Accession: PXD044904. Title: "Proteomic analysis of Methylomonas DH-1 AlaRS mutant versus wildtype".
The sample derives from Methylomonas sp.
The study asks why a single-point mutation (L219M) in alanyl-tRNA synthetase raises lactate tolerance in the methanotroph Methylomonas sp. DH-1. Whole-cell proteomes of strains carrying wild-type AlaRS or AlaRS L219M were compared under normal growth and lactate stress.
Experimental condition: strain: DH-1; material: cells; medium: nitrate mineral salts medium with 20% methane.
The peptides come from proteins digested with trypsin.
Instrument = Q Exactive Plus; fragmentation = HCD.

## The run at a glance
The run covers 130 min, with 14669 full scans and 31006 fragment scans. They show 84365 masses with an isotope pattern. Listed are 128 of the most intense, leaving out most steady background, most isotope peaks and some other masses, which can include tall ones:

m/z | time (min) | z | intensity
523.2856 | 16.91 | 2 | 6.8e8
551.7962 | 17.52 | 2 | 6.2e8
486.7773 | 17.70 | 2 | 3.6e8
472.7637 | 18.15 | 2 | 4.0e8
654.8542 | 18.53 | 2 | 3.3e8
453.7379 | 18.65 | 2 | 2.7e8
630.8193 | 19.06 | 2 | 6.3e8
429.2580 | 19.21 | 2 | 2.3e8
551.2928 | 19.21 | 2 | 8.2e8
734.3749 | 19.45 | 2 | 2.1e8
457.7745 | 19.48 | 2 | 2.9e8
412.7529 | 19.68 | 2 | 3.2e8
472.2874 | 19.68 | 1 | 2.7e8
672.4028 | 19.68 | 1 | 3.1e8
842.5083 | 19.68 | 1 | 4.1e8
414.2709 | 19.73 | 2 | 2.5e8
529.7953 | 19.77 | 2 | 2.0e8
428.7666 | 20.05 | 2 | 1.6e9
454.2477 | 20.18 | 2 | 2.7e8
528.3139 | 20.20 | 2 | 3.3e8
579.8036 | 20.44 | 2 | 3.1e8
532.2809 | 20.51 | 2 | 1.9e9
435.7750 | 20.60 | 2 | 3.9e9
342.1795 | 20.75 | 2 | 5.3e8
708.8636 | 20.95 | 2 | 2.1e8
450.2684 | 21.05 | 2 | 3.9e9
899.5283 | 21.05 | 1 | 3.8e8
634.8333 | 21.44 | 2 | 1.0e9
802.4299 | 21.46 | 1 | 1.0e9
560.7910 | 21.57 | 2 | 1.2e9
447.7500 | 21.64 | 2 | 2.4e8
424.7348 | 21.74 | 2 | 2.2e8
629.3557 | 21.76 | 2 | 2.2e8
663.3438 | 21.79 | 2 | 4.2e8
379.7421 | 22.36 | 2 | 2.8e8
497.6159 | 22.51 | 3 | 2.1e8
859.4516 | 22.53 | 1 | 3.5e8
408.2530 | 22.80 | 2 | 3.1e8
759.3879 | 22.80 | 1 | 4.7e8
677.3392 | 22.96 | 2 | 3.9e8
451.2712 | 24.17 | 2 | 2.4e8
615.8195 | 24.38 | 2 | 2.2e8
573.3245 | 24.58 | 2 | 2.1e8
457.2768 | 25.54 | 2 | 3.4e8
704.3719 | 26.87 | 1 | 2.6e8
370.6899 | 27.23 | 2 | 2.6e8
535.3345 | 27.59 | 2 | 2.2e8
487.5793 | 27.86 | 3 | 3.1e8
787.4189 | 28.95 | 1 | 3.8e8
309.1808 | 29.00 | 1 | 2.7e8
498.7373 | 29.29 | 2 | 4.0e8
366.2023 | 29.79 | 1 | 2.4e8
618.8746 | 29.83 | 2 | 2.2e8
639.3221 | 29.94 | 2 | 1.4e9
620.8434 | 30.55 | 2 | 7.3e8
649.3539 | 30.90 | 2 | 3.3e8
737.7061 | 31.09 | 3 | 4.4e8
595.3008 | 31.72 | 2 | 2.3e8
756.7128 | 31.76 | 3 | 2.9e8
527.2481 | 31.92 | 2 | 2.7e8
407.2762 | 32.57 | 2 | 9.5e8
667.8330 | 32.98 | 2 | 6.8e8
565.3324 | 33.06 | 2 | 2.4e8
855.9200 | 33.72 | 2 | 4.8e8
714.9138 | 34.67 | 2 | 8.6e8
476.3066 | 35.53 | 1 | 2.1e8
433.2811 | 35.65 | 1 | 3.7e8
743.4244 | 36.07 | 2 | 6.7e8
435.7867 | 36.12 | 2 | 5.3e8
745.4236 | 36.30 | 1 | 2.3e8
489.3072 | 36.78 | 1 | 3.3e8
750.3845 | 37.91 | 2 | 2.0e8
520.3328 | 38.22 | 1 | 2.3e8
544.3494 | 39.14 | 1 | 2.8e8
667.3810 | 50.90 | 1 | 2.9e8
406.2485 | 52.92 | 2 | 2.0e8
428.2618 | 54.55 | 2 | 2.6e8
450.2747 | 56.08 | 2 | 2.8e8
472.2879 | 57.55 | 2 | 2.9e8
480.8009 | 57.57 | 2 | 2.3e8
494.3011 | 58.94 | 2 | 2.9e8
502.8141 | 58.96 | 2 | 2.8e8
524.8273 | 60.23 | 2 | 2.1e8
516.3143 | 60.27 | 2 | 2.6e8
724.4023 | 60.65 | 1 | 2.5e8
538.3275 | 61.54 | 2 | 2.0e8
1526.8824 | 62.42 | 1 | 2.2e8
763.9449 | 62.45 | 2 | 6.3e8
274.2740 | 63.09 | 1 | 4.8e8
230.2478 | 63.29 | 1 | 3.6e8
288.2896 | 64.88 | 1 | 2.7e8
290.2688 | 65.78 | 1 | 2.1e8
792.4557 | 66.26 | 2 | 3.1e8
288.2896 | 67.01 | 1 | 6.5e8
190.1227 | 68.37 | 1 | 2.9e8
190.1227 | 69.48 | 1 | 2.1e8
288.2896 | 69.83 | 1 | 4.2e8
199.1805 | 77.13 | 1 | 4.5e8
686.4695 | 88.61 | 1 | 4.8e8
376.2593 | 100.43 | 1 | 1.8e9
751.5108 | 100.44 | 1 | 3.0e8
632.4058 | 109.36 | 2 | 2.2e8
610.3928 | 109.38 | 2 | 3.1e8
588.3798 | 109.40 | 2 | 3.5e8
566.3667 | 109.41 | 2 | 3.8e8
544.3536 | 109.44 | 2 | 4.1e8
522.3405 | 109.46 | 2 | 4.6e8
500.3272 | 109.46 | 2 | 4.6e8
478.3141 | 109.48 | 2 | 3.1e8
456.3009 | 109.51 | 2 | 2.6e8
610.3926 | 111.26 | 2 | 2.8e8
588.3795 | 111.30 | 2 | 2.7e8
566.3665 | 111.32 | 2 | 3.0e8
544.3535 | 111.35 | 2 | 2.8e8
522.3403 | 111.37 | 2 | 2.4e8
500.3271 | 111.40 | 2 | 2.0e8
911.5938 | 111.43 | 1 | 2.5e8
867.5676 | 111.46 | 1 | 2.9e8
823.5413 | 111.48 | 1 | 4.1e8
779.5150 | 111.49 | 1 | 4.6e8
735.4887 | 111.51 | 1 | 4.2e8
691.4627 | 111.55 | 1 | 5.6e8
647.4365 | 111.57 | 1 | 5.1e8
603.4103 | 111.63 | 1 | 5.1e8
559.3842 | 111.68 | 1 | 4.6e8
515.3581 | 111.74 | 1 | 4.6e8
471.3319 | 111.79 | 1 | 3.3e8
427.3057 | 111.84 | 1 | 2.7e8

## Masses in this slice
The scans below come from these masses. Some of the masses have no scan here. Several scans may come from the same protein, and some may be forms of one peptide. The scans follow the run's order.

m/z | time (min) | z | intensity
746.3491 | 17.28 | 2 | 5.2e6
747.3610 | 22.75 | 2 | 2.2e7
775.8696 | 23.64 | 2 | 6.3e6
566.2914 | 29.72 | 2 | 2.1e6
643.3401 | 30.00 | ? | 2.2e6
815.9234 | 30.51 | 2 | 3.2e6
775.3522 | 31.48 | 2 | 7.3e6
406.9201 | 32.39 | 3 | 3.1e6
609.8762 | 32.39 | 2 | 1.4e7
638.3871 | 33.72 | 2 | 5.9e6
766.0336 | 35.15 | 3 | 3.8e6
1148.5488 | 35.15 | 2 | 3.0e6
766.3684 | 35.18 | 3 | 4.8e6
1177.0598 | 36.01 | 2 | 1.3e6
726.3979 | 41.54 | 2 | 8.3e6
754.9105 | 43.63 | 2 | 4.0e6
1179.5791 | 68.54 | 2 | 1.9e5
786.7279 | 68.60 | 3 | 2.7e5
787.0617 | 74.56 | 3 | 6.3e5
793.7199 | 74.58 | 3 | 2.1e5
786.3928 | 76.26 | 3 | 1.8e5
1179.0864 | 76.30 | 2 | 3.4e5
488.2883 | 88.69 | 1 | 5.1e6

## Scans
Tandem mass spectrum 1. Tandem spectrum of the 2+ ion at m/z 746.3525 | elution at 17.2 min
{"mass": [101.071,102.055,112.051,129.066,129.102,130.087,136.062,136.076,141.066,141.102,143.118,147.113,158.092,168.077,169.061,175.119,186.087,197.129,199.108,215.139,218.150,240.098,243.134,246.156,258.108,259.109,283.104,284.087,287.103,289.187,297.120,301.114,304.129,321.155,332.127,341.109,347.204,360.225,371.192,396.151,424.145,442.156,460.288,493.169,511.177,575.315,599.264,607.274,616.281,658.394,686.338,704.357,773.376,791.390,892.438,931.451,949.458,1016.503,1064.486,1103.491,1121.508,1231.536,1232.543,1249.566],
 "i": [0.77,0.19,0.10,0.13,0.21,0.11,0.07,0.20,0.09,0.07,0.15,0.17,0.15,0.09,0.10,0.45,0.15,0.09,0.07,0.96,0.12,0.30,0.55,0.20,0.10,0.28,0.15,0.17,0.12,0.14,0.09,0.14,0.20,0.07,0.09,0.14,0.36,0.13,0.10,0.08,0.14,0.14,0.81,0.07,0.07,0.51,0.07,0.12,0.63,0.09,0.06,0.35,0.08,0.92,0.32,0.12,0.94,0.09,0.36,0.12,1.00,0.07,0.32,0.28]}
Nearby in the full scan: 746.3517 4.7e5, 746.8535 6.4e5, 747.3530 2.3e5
Shortlist:
- LEQGN[+0.9840]GTSEDLTAR (confident, 99%)
From: Transcription termination factor Rho (rho, A0A177NYE6, Methylomonas koyamae)
Fragment ions: 175.12 is y1, 246.16 is y2, 347.20 is y3, 460.29 is y4, 575.32 is y5, 704.36 is y6, 791.39 is y7, 892.44 is y8, 949.46 is y9, 1064.49 is y10, 1121.51 is y11, 1249.57 is y12, 243.13 is b2, 371.19 is b3, 158.09 is y1-NH3, 773.38 is y7-H2O, 931.45 is y9-H2O, 1103.49 is y11-H2O, 1232.54 is y12-NH3, 616.28 is y12-H2O^2, 215.14 is a2, 186.09 is internal QG, 240.10 is internal EQ-H2O, 258.11 is internal EQ, 301.11 is internal QGN[+0.9840], 101.07 is immonium Q, 102.06 is immonium E

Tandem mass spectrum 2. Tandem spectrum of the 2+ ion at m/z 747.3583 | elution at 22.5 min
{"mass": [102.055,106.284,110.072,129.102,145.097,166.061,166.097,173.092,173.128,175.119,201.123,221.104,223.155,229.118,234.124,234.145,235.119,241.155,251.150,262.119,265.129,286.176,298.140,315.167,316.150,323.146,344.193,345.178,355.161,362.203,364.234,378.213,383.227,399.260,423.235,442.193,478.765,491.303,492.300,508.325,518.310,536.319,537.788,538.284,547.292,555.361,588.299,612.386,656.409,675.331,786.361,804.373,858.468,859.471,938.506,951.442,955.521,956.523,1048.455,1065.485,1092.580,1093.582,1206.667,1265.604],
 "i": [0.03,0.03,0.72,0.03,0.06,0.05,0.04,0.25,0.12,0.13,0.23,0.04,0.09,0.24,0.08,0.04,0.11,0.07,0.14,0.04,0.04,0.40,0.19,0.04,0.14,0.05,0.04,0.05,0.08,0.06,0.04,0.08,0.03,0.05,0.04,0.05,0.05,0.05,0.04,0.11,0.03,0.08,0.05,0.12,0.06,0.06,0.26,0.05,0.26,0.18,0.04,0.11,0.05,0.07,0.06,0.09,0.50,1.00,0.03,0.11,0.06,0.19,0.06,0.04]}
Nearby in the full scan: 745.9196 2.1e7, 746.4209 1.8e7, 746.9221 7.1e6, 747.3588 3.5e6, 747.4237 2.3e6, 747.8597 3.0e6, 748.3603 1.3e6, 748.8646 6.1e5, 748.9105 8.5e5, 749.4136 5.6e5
Shortlist:
- VESINFESPEQSK (confident, 99%)
From: Transcription termination factor Rho (rho, A0A177NYE6, Methylomonas koyamae)
Fragment ions: 234.15 is y2, 362.20 is y3, 588.30 is y5, 675.33 is y6, 804.37 is y7, 951.44 is y8, 1065.49 is y9, 1265.60 is y11, 229.12 is b2, 316.15 is b3, 129.10 is y1-H2O, 344.19 is y3-H2O, 345.18 is y3-NH3, 786.36 is y7-H2O, 1048.46 is y9-NH3, 298.14 is b3-H2O, 201.12 is a2, 315.17 is internal SIN, 355.16 is internal PEQ, 442.19 is internal SPEQ, 102.06 is immonium E
Likely also present: TAILHPSDTPLVAR [z=2] - 173.09 is b2, 175.12 is y1, 286.18 is b3, 399.26 is b4, 536.32 is b5, 555.36 is y5, 656.41 is y6, 858.47 is y8, 955.52 is y9, 1092.58 is y10

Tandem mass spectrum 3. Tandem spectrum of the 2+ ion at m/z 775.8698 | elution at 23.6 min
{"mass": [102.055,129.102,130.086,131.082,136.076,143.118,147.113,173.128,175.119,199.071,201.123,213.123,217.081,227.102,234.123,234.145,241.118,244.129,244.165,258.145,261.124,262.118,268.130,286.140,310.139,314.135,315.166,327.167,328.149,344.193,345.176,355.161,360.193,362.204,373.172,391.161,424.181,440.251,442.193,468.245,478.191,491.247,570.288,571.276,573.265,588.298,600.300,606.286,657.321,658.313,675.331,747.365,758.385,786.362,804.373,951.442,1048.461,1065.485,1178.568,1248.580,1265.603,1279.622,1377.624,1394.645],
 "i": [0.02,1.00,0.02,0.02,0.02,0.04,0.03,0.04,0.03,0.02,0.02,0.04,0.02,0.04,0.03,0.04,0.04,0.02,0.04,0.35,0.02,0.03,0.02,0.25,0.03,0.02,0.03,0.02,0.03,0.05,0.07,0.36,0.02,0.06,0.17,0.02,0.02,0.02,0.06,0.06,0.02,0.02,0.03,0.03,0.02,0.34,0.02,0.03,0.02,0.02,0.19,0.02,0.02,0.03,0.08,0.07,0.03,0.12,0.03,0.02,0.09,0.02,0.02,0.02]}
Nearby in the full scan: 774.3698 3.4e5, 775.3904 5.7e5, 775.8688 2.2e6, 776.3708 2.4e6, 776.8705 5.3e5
Against scan 2, the neutral mass is about 57.02 Da heavier. The peaks in common include that scan's y2, y3, y5, y6, y7, y8, y9 and y11. Shifted by that mass: scan 2's b2 to 286.14, b3 to 373.17.
Shortlist:
- [+57.0215]-VESINFESPEQSK (probable, 90%)
From: Transcription termination factor Rho (rho, A0A177NYE6, Methylomonas koyamae)
Fragment ions: 147.11 is y1, 234.15 is y2, 362.20 is y3, 491.25 is y4, 588.30 is y5, 675.33 is y6, 804.37 is y7, 951.44 is y8, 1065.49 is y9, 1178.57 is y10, 1265.60 is y11, 1394.65 is y12, 286.14 is b2, 373.17 is b3, 600.30 is b5, 747.37 is b6, 130.09 is y1-NH3, 344.19 is y3-H2O, 570.29 is y5-H2O, 571.28 is y5-NH3, 657.32 is y6-H2O, 786.36 is y7-H2O, 1048.46 is y9-NH3, 1248.58 is y11-NH3, 1377.62 is y12-NH3, 268.13 is b2-H2O, 355.16 is b3-H2O, 468.25 is b4-H2O, 129.10 is a1, 258.15 is a2, 345.18 is a3, 173.13 is internal SI-CO, 199.07 is internal ES-H2O, 201.12 is internal SI, 217.08 is internal ES, 227.10 is internal PE, 234.12 is internal NF-CO, 262.12 is internal NF, 314.14 is internal ESP, 315.17 is internal SIN, 391.16 is internal NFE, 442.19 is internal SPEQ, 478.19 is internal NFES, 102.06 is immonium E

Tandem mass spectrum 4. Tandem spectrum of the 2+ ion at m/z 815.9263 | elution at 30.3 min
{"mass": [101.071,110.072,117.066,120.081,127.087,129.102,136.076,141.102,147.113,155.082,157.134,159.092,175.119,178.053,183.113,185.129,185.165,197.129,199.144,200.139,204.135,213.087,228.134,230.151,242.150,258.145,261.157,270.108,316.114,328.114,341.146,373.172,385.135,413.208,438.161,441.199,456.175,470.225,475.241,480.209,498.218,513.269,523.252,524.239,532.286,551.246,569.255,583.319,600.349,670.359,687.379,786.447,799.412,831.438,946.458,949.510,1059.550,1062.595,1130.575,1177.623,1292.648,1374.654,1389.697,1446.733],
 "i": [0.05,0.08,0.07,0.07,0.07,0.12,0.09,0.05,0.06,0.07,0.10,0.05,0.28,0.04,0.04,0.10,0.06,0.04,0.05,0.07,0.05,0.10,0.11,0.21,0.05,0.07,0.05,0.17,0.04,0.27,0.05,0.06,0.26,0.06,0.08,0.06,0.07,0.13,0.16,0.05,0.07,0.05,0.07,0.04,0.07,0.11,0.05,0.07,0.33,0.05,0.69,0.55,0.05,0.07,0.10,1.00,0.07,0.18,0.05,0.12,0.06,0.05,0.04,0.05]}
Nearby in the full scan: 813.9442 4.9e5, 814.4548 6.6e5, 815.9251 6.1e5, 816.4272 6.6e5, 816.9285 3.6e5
Shortlist:
- LAGPDDIYVSPSQIR (confident, 99%)
From: Transcription termination factor Rho (rho, A0A177NYE6, Methylomonas koyamae)
Fragment ions: 175.12 is y1, 600.35 is y5, 687.38 is y6, 786.45 is y7, 949.51 is y8, 1062.60 is y9, 1177.62 is y10, 1292.65 is y11, 1389.70 is y12, 1446.73 is y13, 185.13 is b2, 242.15 is b3, 569.26 is b6, 583.32 is y5-NH3, 670.36 is y6-NH3, 551.25 is b6-H2O, 157.13 is a2, 127.09 is internal GP-CO, 155.08 is internal GP, 213.09 is internal PD, 270.11 is internal GPD, 328.11 is internal PDD, 341.15 is internal AGPD, 385.14 is internal GPDD, 441.20 is internal PDDI, 101.07 is immonium Q, 136.08 is immonium Y

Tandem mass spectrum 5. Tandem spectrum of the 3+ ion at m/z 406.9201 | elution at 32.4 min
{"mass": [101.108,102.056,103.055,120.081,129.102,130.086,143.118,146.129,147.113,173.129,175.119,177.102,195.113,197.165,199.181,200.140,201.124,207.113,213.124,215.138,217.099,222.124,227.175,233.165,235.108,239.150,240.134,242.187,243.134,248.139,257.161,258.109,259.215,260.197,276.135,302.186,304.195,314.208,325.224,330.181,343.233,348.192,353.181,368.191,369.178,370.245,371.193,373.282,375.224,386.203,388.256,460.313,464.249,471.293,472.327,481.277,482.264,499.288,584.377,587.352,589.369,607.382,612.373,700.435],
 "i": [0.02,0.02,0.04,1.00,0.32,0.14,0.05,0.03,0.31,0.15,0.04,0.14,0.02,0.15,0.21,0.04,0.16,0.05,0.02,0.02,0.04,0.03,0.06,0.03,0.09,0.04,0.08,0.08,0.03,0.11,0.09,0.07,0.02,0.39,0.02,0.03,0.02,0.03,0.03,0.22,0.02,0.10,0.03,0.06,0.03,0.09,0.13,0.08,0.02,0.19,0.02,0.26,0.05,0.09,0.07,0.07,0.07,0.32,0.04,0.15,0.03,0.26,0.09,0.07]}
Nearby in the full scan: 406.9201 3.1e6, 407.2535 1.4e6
Shortlist:
- KQELIFSILK (confident, 99%)
From: Transcription termination factor Rho (rho, A0A177NYE6, Methylomonas koyamae)
Fragment ions: 147.11 is y1, 260.20 is y2, 373.28 is y3, 460.31 is y4, 607.38 is y5, 304.20 is y5^2, 257.16 is b2, 386.20 is b3, 499.29 is b4, 612.37 is b5, 129.10 is y1-H2O, 130.09 is y1-NH3, 242.19 is y2-H2O, 589.37 is y5-H2O, 239.15 is b2-H2O, 240.13 is b2-NH3, 120.08 is b2-H2O^2, 368.19 is b3-H2O, 369.18 is b3-NH3, 481.28 is b4-H2O, 482.26 is b4-NH3, 101.11 is a1, 471.29 is a4, 584.38 is a5, 173.13 is internal SI-CO, 199.18 is internal LI-CO, 201.12 is internal SI, 207.11 is internal FS-CO, 215.14 is internal EL-CO, 217.10 is internal FS-H2O, 227.18 is internal LI, 235.11 is internal FS, 243.13 is internal EL, 258.11 is internal QE, 314.21 is internal SIL, 330.18 is internal IFS-H2O, 348.19 is internal IFS, 353.18 is internal QEL-H2O, 371.19 is internal QEL, 102.06 is immonium E

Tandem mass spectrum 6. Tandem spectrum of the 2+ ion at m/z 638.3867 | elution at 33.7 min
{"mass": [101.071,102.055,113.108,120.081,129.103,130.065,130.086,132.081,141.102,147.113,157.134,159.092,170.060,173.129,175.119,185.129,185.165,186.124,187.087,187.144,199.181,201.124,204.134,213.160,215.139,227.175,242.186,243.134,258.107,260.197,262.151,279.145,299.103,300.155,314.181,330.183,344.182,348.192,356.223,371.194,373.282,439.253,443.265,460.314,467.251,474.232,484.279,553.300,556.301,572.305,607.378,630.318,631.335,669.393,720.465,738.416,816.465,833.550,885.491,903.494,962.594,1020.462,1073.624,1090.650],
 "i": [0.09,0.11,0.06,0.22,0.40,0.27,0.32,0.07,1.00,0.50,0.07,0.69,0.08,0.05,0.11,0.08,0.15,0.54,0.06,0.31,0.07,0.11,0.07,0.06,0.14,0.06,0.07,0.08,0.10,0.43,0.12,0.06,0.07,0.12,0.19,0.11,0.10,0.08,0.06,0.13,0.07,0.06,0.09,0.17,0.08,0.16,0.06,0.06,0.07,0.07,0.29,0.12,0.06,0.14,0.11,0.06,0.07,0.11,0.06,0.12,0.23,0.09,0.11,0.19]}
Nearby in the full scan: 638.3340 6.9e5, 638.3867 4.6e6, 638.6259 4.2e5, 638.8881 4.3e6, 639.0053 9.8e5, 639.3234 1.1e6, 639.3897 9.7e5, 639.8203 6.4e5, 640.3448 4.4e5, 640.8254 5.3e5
Relative to scan 5, the neutral mass is about 57.02 Da heavier. The peaks in common include that scan's y1, y2, y3, y4 and y5. Shifted by that mass: scan 5's b2 to 314.18, b5 to 669.39.
Shortlist:
- [+57.0215]-KQELIFSILK (likely, 70%)
- K[+57.0215]QELIFSILK (unlikely, 20%)
The fragments leave the site open.
From: Transcription termination factor Rho (rho, A0A177NYE6, Methylomonas koyamae)
Fragment ions under the best match: 147.11 is y1, 260.20 is y2, 373.28 is y3, 460.31 is y4, 607.38 is y5, 720.47 is y6, 833.55 is y7, 962.59 is y8, 1090.65 is y9, 186.12 is b1, 314.18 is b2, 669.39 is b5, 816.47 is b6, 903.49 is b7, 129.10 is y1-H2O, 130.09 is y1-NH3, 242.19 is y2-H2O, 1073.62 is y9-NH3, 885.49 is b7-H2O, 330.18 is internal IFS-H2O, 348.19 is internal IFS, 371.19 is internal QEL, 484.28 is internal QELI, 101.07 is immonium Q, 102.06 is immonium E, 120.08 is immonium F

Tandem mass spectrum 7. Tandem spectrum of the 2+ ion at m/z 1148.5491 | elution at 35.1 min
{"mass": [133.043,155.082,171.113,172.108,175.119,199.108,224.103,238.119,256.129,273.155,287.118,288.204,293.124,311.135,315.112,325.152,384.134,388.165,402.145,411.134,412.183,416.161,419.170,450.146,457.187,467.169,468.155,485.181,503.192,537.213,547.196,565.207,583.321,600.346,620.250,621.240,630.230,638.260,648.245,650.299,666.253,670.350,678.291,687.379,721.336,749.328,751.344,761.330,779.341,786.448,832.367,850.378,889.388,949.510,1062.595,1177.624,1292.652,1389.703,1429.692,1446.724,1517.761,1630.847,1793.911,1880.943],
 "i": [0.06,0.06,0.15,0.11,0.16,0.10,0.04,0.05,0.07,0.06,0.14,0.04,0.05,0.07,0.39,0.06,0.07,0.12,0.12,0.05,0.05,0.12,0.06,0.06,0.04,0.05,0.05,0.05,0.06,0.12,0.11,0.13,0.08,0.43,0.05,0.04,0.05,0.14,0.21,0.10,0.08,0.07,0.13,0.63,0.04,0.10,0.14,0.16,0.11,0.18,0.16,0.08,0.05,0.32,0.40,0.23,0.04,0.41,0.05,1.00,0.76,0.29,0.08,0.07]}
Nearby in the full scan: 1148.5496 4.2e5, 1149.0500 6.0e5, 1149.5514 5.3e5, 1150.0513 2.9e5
Against scan 4, this peptide measures about 665.25 Da heavier. Shared peaks include that scan's y6, y7, y8, y9, y10, y11, y12 and y13. Shifted by that mass: scan 4's b2 to 850.38 (b8 here).
Shortlist:
- TPGC[+57.0215]SYLAGPDDIYVSPSQIR (confident, 99%)
From: Transcription termination factor Rho (rho, A0A177NYE6, Methylomonas koyamae)
Fragment ions: 175.12 is y1, 288.20 is y2, 600.35 is y5, 687.38 is y6, 786.45 is y7, 949.51 is y8, 1062.60 is y9, 1177.62 is y10, 1292.65 is y11, 1389.70 is y12, 1446.72 is y13, 1517.76 is y14, 1630.85 is y15, 1793.91 is y16, 1880.94 is y17, 199.11 is b2, 256.13 is b3, 416.16 is b4, 503.19 is b5, 666.25 is b6, 779.34 is b7, 850.38 is b8, 583.32 is y5-NH3, 670.35 is y6-NH3, 1429.69 is y13-NH3, 238.12 is b3-H2O, 485.18 is b5-H2O, 648.25 is b6-H2O, 761.33 is b7-H2O, 832.37 is b8-H2O, 889.39 is b9-H2O, 171.11 is a2, 388.17 is a4, 638.26 is a6, 751.34 is a7, 155.08 is internal PG, 315.11 is internal PGC[+57.0215], 402.15 is internal PGC[+57.0215]S, 411.13 is internal C[+57.0215]SY, 468.16 is internal GC[+57.0215]SY, 565.21 is internal PGC[+57.0215]SY, 678.29 is internal PGC[+57.0215]SYL, 133.04 is immonium C(cam)

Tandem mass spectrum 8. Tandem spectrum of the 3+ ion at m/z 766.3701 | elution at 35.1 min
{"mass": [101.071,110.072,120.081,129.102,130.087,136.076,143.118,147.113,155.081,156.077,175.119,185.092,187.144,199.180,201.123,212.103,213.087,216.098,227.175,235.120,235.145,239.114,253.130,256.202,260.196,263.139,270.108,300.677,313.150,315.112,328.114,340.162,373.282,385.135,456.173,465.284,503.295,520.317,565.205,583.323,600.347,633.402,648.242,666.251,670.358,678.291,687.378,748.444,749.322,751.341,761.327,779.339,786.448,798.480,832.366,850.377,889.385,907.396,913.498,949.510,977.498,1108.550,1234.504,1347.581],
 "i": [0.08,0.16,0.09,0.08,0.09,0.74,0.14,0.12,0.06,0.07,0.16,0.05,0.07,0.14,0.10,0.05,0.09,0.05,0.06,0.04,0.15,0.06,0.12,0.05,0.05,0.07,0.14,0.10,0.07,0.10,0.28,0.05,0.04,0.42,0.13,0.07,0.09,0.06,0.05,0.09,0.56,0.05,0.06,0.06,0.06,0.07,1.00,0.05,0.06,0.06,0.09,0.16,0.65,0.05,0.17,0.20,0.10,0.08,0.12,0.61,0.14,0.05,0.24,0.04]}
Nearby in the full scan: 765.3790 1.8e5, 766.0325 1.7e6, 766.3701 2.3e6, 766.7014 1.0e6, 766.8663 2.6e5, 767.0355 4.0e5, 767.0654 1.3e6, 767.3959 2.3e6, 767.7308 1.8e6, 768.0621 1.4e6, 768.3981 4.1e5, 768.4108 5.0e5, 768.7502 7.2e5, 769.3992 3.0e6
Shortlist:
- TPGC[+57.0215]SYLAGPDDIYVSPSQIR isolated at M+1 (confident, 99%)
From: Transcription termination factor Rho (rho, A0A177NYE6, Methylomonas koyamae)
Fragment ions: 175.12 is y1, 503.30 is y4, 600.35 is y5, 300.68 is y5^2, 687.38 is y6, 786.45 is y7, 949.51 is y8, 666.25 is b6, 779.34 is b7, 850.38 is b8, 907.40 is b9, 1234.50 is b12, 1347.58 is b13, 583.32 is y5-NH3, 670.36 is y6-NH3, 648.24 is b6-H2O, 761.33 is b7-H2O, 832.37 is b8-H2O, 889.39 is b9-H2O, 751.34 is a7, 155.08 is internal PG, 185.09 is internal SP, 213.09 is internal PD, 216.10 is internal SQ, 235.15 is internal YV-CO, 263.14 is internal YV, 270.11 is internal GPD, 313.15 is internal PSQ, 315.11 is internal PGC[+57.0215], 328.11 is internal PDD, 385.14 is internal GPDD, 565.21 is internal PGC[+57.0215]SY, 678.29 is internal PGC[+57.0215]SYL, 101.07 is immonium Q, 136.08 is immonium Y

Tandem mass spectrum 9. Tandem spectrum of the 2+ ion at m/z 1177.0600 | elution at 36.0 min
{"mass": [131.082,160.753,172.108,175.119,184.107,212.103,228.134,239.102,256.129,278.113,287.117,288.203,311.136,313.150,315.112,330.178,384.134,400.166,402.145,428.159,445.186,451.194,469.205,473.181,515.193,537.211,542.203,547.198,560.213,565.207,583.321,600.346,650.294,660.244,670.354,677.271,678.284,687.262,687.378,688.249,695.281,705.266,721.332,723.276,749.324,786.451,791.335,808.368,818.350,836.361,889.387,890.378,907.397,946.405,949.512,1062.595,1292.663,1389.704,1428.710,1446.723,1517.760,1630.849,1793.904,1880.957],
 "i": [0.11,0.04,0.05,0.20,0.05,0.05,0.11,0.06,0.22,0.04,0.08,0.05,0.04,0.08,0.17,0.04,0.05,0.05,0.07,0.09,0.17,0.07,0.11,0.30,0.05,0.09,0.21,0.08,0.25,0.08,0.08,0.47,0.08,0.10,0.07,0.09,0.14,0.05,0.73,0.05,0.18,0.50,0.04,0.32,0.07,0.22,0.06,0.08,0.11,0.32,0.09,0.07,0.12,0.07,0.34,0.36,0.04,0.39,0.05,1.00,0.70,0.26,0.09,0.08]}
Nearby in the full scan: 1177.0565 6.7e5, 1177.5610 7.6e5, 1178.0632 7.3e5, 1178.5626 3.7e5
Compared with scan 7, the neutral mass is about 57.02 Da heavier. Recurring here: that scan's y7, y8, y9, y12, y13, y14, y15 and y16. Moved by the same mass: that scan's b2 to 256.13, b3 to 313.15, b4 to 473.18, b5 to 560.21, b6 to 723.28.
Shortlist:
- [+57.0215]-TPGC[+57.0215]SYLAGPDDIYVSPSQIR (possible, 60%)
- something unlisted (possible, 40%)
From: Transcription termination factor Rho (rho, A0A177NYE6, Methylomonas koyamae), if the peptide is right
Fragment ions: 175.12 is y1, 288.20 is y2, 600.35 is y5, 687.38 is y6, 786.45 is y7, 949.51 is y8, 1062.60 is y9, 1389.70 is y12, 1446.72 is y13, 1517.76 is y14, 1630.85 is y15, 1793.90 is y16, 256.13 is b2, 313.15 is b3, 473.18 is b4, 560.21 is b5, 723.28 is b6, 836.36 is b7, 907.40 is b8, 583.32 is y5-NH3, 670.35 is y6-NH3, 1428.71 is y13-H2O, 542.20 is b5-H2O, 705.27 is b6-H2O, 818.35 is b7-H2O, 889.39 is b8-H2O, 946.41 is b9-H2O, 131.08 is a1, 228.13 is a2, 445.19 is a4, 695.28 is a6, 808.37 is a7, 315.11 is internal PGC[+57.0215], 402.15 is internal PGC[+57.0215]S, 565.21 is internal PGC[+57.0215]SY

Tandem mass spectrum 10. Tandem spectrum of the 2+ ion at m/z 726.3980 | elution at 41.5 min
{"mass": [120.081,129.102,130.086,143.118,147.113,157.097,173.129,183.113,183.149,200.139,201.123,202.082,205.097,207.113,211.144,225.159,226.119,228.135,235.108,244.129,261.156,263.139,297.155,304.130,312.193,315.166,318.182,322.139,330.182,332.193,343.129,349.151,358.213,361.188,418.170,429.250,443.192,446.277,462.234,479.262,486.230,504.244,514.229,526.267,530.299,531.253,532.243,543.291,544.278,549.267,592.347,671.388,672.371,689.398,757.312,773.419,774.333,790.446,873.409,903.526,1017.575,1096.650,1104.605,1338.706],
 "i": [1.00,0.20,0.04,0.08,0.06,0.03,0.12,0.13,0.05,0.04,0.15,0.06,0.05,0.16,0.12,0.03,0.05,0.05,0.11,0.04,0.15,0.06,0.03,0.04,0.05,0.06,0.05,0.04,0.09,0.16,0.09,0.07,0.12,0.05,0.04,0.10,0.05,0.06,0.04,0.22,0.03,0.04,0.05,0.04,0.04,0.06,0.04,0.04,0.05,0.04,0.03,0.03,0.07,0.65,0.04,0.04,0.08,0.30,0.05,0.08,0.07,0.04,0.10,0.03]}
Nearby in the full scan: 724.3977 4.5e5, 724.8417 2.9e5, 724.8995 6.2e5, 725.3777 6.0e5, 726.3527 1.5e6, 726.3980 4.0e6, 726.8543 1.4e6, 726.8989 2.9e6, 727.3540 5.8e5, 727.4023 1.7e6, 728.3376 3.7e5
Shortlist:
- ISFSNLTPLFANK (confident, 99%)
From: Transcription termination factor Rho (rho, A0A177NYE6, Methylomonas koyamae)
Fragment ions: 147.11 is y1, 261.16 is y2, 332.19 is y3, 479.26 is y4, 592.35 is y5, 689.40 is y6, 790.45 is y7, 903.53 is y8, 1017.58 is y9, 1104.61 is y10, 1338.71 is y12, 201.12 is b2, 549.27 is b5, 129.10 is y1-H2O, 130.09 is y1-NH3, 244.13 is y2-NH3, 315.17 is y3-NH3, 462.23 is y4-NH3, 672.37 is y6-NH3, 773.42 is y7-NH3, 183.11 is b2-H2O, 330.18 is b3-H2O, 531.25 is b5-H2O, 532.24 is b5-NH3, 173.13 is a2, 183.15 is internal PL-CO, 200.14 is internal NL-CO, 202.08 is internal SN, 207.11 is internal SF-CO, 211.14 is internal PL, 228.14 is internal NL, 235.11 is internal SF, 304.13 is internal SFS-H2O, 312.19 is internal LTP, 322.14 is internal SFS, 349.15 is internal FSN, 358.21 is internal PLF, 429.25 is internal PLFA, 543.29 is internal PLFAN, 120.08 is immonium F

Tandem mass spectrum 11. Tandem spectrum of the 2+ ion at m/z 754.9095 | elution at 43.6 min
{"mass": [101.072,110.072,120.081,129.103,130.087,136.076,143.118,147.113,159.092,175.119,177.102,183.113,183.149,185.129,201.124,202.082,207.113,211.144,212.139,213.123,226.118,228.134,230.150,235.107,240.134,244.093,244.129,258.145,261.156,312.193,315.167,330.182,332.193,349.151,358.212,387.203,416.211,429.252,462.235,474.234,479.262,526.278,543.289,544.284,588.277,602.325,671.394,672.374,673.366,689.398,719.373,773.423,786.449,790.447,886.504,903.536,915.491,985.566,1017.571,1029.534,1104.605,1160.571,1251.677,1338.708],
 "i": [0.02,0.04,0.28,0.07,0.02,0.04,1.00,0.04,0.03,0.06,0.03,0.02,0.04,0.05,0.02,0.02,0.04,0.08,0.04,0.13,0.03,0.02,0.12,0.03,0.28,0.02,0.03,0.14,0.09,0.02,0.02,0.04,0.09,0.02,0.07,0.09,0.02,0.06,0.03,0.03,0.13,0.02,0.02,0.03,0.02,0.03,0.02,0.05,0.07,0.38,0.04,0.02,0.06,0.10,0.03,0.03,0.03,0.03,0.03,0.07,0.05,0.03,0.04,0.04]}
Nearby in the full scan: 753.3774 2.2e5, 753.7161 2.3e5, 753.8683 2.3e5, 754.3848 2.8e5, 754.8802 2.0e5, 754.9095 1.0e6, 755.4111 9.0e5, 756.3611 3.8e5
Against scan 10, the neutral mass is about 57.02 Da heavier. Shared peaks include that scan's y3, y4, y6, y7, y8, y9, y10 and y12. Shifted by that mass: that scan's b2 to 258.15.
Shortlist:
- [+57.0215]-ISFSNLTPLFANK (probable, 90%)
From: Transcription termination factor Rho (rho, A0A177NYE6, Methylomonas koyamae)
Fragment ions: 147.11 is y1, 261.16 is y2, 332.19 is y3, 479.26 is y4, 689.40 is y6, 790.45 is y7, 903.54 is y8, 1017.57 is y9, 1104.61 is y10, 1251.68 is y11, 1338.71 is y12, 258.15 is b2, 719.37 is b6, 129.10 is y1-H2O, 130.09 is y1-NH3, 244.13 is y2-NH3, 315.17 is y3-NH3, 462.24 is y4-NH3, 672.37 is y6-NH3, 773.42 is y7-NH3, 886.50 is y8-NH3, 240.13 is b2-H2O, 387.20 is b3-H2O, 474.23 is b4-H2O, 588.28 is b5-H2O, 143.12 is a1, 230.15 is a2, 183.15 is internal PL-CO, 202.08 is internal SN, 207.11 is internal SF-CO, 211.14 is internal PL, 228.13 is internal NL, 235.11 is internal SF, 312.19 is internal LTP, 349.15 is internal FSN, 358.21 is internal PLF, 416.21 is internal SNLT, 429.25 is internal PLFA, 120.08 is immonium F

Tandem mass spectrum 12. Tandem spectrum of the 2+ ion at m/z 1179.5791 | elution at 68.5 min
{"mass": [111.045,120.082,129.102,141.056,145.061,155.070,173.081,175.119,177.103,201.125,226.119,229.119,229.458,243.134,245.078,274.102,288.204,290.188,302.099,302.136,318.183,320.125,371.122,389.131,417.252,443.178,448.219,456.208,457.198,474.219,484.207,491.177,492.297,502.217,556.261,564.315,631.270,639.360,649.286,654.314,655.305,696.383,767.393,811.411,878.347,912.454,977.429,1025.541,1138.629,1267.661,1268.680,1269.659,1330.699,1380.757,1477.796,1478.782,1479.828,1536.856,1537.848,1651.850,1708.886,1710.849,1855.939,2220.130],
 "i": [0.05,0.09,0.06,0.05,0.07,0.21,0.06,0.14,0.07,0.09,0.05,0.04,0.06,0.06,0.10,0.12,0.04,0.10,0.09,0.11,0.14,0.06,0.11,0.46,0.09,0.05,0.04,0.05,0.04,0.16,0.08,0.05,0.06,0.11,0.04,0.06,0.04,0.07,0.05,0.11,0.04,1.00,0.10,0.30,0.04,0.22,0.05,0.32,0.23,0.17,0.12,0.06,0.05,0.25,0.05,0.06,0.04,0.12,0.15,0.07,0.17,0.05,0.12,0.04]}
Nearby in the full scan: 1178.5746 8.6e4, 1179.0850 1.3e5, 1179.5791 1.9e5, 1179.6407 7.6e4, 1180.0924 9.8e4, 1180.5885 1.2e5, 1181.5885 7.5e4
Shortlist:
- SGEDIFGDGVLEILTDGFGFLR isolated at M+1 (probable, 90%)
From: Transcription termination factor Rho (rho, A0A177NYE6, Methylomonas koyamae)
Fragment ions: 175.12 is y1, 288.20 is y2, 492.30 is y4, 639.36 is y5, 696.38 is y6, 811.41 is y7, 912.45 is y8, 1025.54 is y9, 1138.63 is y10, 1267.66 is y11, 1380.76 is y12, 1479.83 is y13, 1536.86 is y14, 1651.85 is y15, 1708.89 is y16, 1855.94 is y17, 145.06 is b2, 274.10 is b3, 389.13 is b4, 502.22 is b5, 649.29 is b6, 878.35 is b9, 977.43 is b10, 371.12 is b4-H2O, 484.21 is b5-H2O, 631.27 is b6-H2O, 474.22 is a5, 201.13 is internal DI-CO, 229.12 is internal DI, 243.13 is internal LE, 245.08 is internal ED, 302.10 is internal GED, 318.18 is internal IFG, 320.13 is internal FGD, 120.08 is immonium F, 1537.85 is y14 iso1

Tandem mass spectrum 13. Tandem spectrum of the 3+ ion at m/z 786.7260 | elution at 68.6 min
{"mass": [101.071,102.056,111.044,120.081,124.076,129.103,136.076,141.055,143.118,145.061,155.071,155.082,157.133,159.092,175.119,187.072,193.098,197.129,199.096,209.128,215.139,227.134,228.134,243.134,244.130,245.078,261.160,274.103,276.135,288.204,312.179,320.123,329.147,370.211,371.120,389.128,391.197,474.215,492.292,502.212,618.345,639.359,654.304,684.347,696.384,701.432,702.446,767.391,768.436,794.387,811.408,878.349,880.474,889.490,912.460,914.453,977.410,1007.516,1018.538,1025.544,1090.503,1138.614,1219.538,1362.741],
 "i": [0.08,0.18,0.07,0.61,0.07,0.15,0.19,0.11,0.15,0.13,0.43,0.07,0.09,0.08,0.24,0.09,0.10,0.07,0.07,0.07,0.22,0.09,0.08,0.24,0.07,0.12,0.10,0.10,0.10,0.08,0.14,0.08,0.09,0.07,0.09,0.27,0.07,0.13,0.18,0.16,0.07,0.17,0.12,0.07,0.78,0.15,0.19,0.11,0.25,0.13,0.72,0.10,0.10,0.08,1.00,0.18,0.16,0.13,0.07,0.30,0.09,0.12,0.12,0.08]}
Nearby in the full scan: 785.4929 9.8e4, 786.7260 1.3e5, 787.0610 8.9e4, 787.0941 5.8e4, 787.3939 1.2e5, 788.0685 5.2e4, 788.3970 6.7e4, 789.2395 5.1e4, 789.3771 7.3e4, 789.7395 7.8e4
Shortlist:
- SGEDIFGDGVLEILTDGFGFLR isolated at M+1 (confident, 99%)
From: Transcription termination factor Rho (rho, A0A177NYE6, Methylomonas koyamae)
Fragment ions: 175.12 is y1, 288.20 is y2, 492.29 is y4, 639.36 is y5, 696.38 is y6, 811.41 is y7, 912.46 is y8, 1025.54 is y9, 1138.61 is y10, 145.06 is b2, 274.10 is b3, 389.13 is b4, 502.21 is b5, 878.35 is b9, 977.41 is b10, 1090.50 is b11, 1219.54 is b12, 794.39 is y7-NH3, 1007.52 is y9-H2O, 1362.74 is y12-H2O, 371.12 is b4-H2O, 187.07 is internal GE, 197.13 is internal LT-H2O, 215.14 is internal LT, 243.13 is internal LE, 245.08 is internal ED, 261.16 is internal IF, 320.12 is internal FGD, 329.15 is internal GDGV, 102.06 is immonium E, 120.08 is immonium F

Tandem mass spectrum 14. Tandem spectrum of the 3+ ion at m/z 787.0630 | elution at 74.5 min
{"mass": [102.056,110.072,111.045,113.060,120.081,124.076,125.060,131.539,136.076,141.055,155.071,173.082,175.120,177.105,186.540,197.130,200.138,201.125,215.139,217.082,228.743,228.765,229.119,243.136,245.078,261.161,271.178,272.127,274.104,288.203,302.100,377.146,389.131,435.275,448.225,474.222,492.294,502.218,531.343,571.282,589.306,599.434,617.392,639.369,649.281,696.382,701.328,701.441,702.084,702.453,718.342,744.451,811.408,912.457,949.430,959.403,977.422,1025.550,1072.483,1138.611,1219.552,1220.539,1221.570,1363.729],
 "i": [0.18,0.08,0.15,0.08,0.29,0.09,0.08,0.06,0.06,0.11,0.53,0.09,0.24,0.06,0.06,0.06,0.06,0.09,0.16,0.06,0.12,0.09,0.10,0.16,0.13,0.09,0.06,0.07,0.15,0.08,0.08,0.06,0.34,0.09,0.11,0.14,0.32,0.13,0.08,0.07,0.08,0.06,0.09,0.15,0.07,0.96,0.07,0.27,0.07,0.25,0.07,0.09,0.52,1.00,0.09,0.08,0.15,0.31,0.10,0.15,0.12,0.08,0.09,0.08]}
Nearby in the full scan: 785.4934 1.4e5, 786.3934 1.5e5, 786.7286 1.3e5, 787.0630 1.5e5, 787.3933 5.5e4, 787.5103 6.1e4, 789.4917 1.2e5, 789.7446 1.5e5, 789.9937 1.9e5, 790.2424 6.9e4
Shortlist:
- SGEDIFGDGVLEILTDGFGFLR isolated at M+2 (confident, 99%)
From: Transcription termination factor Rho (rho, A0A177NYE6, Methylomonas koyamae)
Fragment ions: 175.12 is y1, 288.20 is y2, 435.28 is y3, 492.29 is y4, 639.37 is y5, 696.38 is y6, 811.41 is y7, 912.46 is y8, 1025.55 is y9, 1138.61 is y10, 274.10 is b3, 389.13 is b4, 502.22 is b5, 649.28 is b6, 977.42 is b10, 1219.55 is b12, 271.18 is y2-NH3, 448.23 is y8-NH3^2, 1363.73 is y12-NH3, 959.40 is b10-H2O, 1072.48 is b11-H2O, 474.22 is a5, 949.43 is a10, 197.13 is internal LT-H2O, 201.13 is internal DI-CO, 215.14 is internal LT, 217.08 is internal TD, 229.12 is internal DI, 243.14 is internal LE, 245.08 is internal ED, 261.16 is internal IF, 302.10 is internal GED, 377.15 is internal FGDG, 102.06 is immonium E, 120.08 is immonium F

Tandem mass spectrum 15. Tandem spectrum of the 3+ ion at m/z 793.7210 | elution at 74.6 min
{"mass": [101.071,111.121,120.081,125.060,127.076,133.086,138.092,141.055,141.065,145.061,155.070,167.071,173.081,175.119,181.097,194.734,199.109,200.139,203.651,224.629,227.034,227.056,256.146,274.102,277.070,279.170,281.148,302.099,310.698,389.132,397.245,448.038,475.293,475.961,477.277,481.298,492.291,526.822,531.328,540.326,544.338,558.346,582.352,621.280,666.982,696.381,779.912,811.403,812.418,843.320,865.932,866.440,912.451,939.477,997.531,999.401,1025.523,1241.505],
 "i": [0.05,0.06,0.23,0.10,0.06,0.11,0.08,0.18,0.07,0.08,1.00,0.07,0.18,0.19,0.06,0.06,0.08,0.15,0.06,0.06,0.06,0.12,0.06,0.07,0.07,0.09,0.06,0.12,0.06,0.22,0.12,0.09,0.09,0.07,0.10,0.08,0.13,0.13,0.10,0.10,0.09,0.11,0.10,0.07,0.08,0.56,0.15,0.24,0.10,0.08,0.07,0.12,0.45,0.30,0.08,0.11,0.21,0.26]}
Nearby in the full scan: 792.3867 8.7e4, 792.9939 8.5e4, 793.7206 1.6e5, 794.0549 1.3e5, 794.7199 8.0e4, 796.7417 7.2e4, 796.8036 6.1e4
Shortlist:
- SGEDIFGDGVLEILTDGFGFLR + a sodium ion in place of a proton (+21.982 Da) (site open) (probable, 90%)
From: Transcription termination factor Rho (rho, A0A177NYE6, Methylomonas koyamae)
Fragment ions: 175.12 is y1, 492.29 is y4, 696.38 is y6, 811.40 is y7, 912.45 is y8, 1025.52 is y9, 865.93 is y16^2, 939.48 is y17^2, 145.06 is b2, 274.10 is b3, 389.13 is b4, 843.32 is b8, 999.40 is b10, 302.10 is internal GED, 120.08 is immonium F, 866.44 is y16^2 iso1

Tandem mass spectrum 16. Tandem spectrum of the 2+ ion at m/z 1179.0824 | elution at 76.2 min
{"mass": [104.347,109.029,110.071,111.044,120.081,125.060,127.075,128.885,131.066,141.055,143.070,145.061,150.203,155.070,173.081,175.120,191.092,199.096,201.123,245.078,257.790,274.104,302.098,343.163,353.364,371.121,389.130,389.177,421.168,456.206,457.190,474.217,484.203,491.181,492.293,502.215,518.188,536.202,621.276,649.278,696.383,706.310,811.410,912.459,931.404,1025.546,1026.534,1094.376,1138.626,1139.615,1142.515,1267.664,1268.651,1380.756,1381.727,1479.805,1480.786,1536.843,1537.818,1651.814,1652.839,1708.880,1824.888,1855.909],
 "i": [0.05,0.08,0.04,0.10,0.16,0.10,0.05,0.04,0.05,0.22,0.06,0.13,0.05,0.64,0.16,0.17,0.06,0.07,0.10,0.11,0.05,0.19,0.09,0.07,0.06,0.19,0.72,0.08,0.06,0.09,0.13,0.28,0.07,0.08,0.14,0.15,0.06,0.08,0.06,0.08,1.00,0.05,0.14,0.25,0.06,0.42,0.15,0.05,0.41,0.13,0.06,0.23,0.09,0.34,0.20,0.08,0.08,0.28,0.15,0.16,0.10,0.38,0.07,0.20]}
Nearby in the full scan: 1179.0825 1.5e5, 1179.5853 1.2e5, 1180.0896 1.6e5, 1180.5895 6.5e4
Compared with scan 15, the neutral mass is about 21.99 Da lighter. The peaks in common include that scan's b3, b4, y1, y4, y6, y7, y8 and y9.
Shortlist:
- SGEDIFGDGVLEILTDGFGFLR (confident, 99%)
From: Transcription termination factor Rho (rho, A0A177NYE6, Methylomonas koyamae)
Fragment ions: 175.12 is y1, 492.29 is y4, 696.38 is y6, 811.41 is y7, 912.46 is y8, 1025.55 is y9, 1138.63 is y10, 1267.66 is y11, 1380.76 is y12, 1536.84 is y14, 1708.88 is y16, 145.06 is b2, 274.10 is b3, 389.13 is b4, 502.22 is b5, 649.28 is b6, 706.31 is b7, 371.12 is b4-H2O, 484.20 is b5-H2O, 474.22 is a5, 245.08 is internal ED, 302.10 is internal GED, 120.08 is immonium F

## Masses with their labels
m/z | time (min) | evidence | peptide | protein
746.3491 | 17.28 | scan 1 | LEQGN[+0.9840]GTSEDLTAR | rho
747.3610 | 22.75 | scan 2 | VESINFESPEQSK | rho
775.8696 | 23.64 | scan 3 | [+57.0215]-VESINFESPEQSK | rho
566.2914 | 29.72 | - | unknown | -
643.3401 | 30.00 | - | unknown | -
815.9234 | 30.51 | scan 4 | LAGPDDIYVSPSQIR | rho
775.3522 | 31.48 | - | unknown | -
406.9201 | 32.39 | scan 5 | KQELIFSILK | rho
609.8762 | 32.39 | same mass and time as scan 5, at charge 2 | KQELIFSILK | rho
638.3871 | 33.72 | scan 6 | [+57.0215]-KQELIFSILK (site uncertain) | rho
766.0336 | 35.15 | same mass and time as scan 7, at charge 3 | TPGC[+57.0215]SYLAGPDDIYVSPSQIR | rho
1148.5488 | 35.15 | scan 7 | TPGC[+57.0215]SYLAGPDDIYVSPSQIR | rho
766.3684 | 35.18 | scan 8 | TPGC[+57.0215]SYLAGPDDIYVSPSQIR isolated at M+1 | rho
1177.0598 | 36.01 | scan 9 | [+57.0215]-TPGC[+57.0215]SYLAGPDDIYVSPSQIR (uncertain) | rho, if the peptide is right
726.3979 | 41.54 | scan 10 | ISFSNLTPLFANK | rho
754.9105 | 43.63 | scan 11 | [+57.0215]-ISFSNLTPLFANK | rho
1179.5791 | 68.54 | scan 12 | SGEDIFGDGVLEILTDGFGFLR isolated at M+1 | rho
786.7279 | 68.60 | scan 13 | SGEDIFGDGVLEILTDGFGFLR isolated at M+1 | rho
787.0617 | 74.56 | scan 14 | SGEDIFGDGVLEILTDGFGFLR isolated at M+2 | rho
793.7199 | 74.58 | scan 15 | SGEDIFGDGVLEILTDGFGFLR with a sodium ion in place of a proton (+21.982 Da); the site is not settled | rho
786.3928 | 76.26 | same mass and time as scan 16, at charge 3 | SGEDIFGDGVLEILTDGFGFLR | rho
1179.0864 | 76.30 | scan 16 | SGEDIFGDGVLEILTDGFGFLR | rho
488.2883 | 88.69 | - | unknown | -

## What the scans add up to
- Scans 1, 2, 3, 4, 5, 6, 7, 8, 10, 11, 12, 13, 14, 15 and 16: 7 peptides of Transcription termination factor Rho (rho, A0A177NYE6, Methylomonas koyamae). These scans cover residues 31-40, 45-87, 116-128, 131-143 and 147-160 of its 418 residues. Scan 9 may belong here too.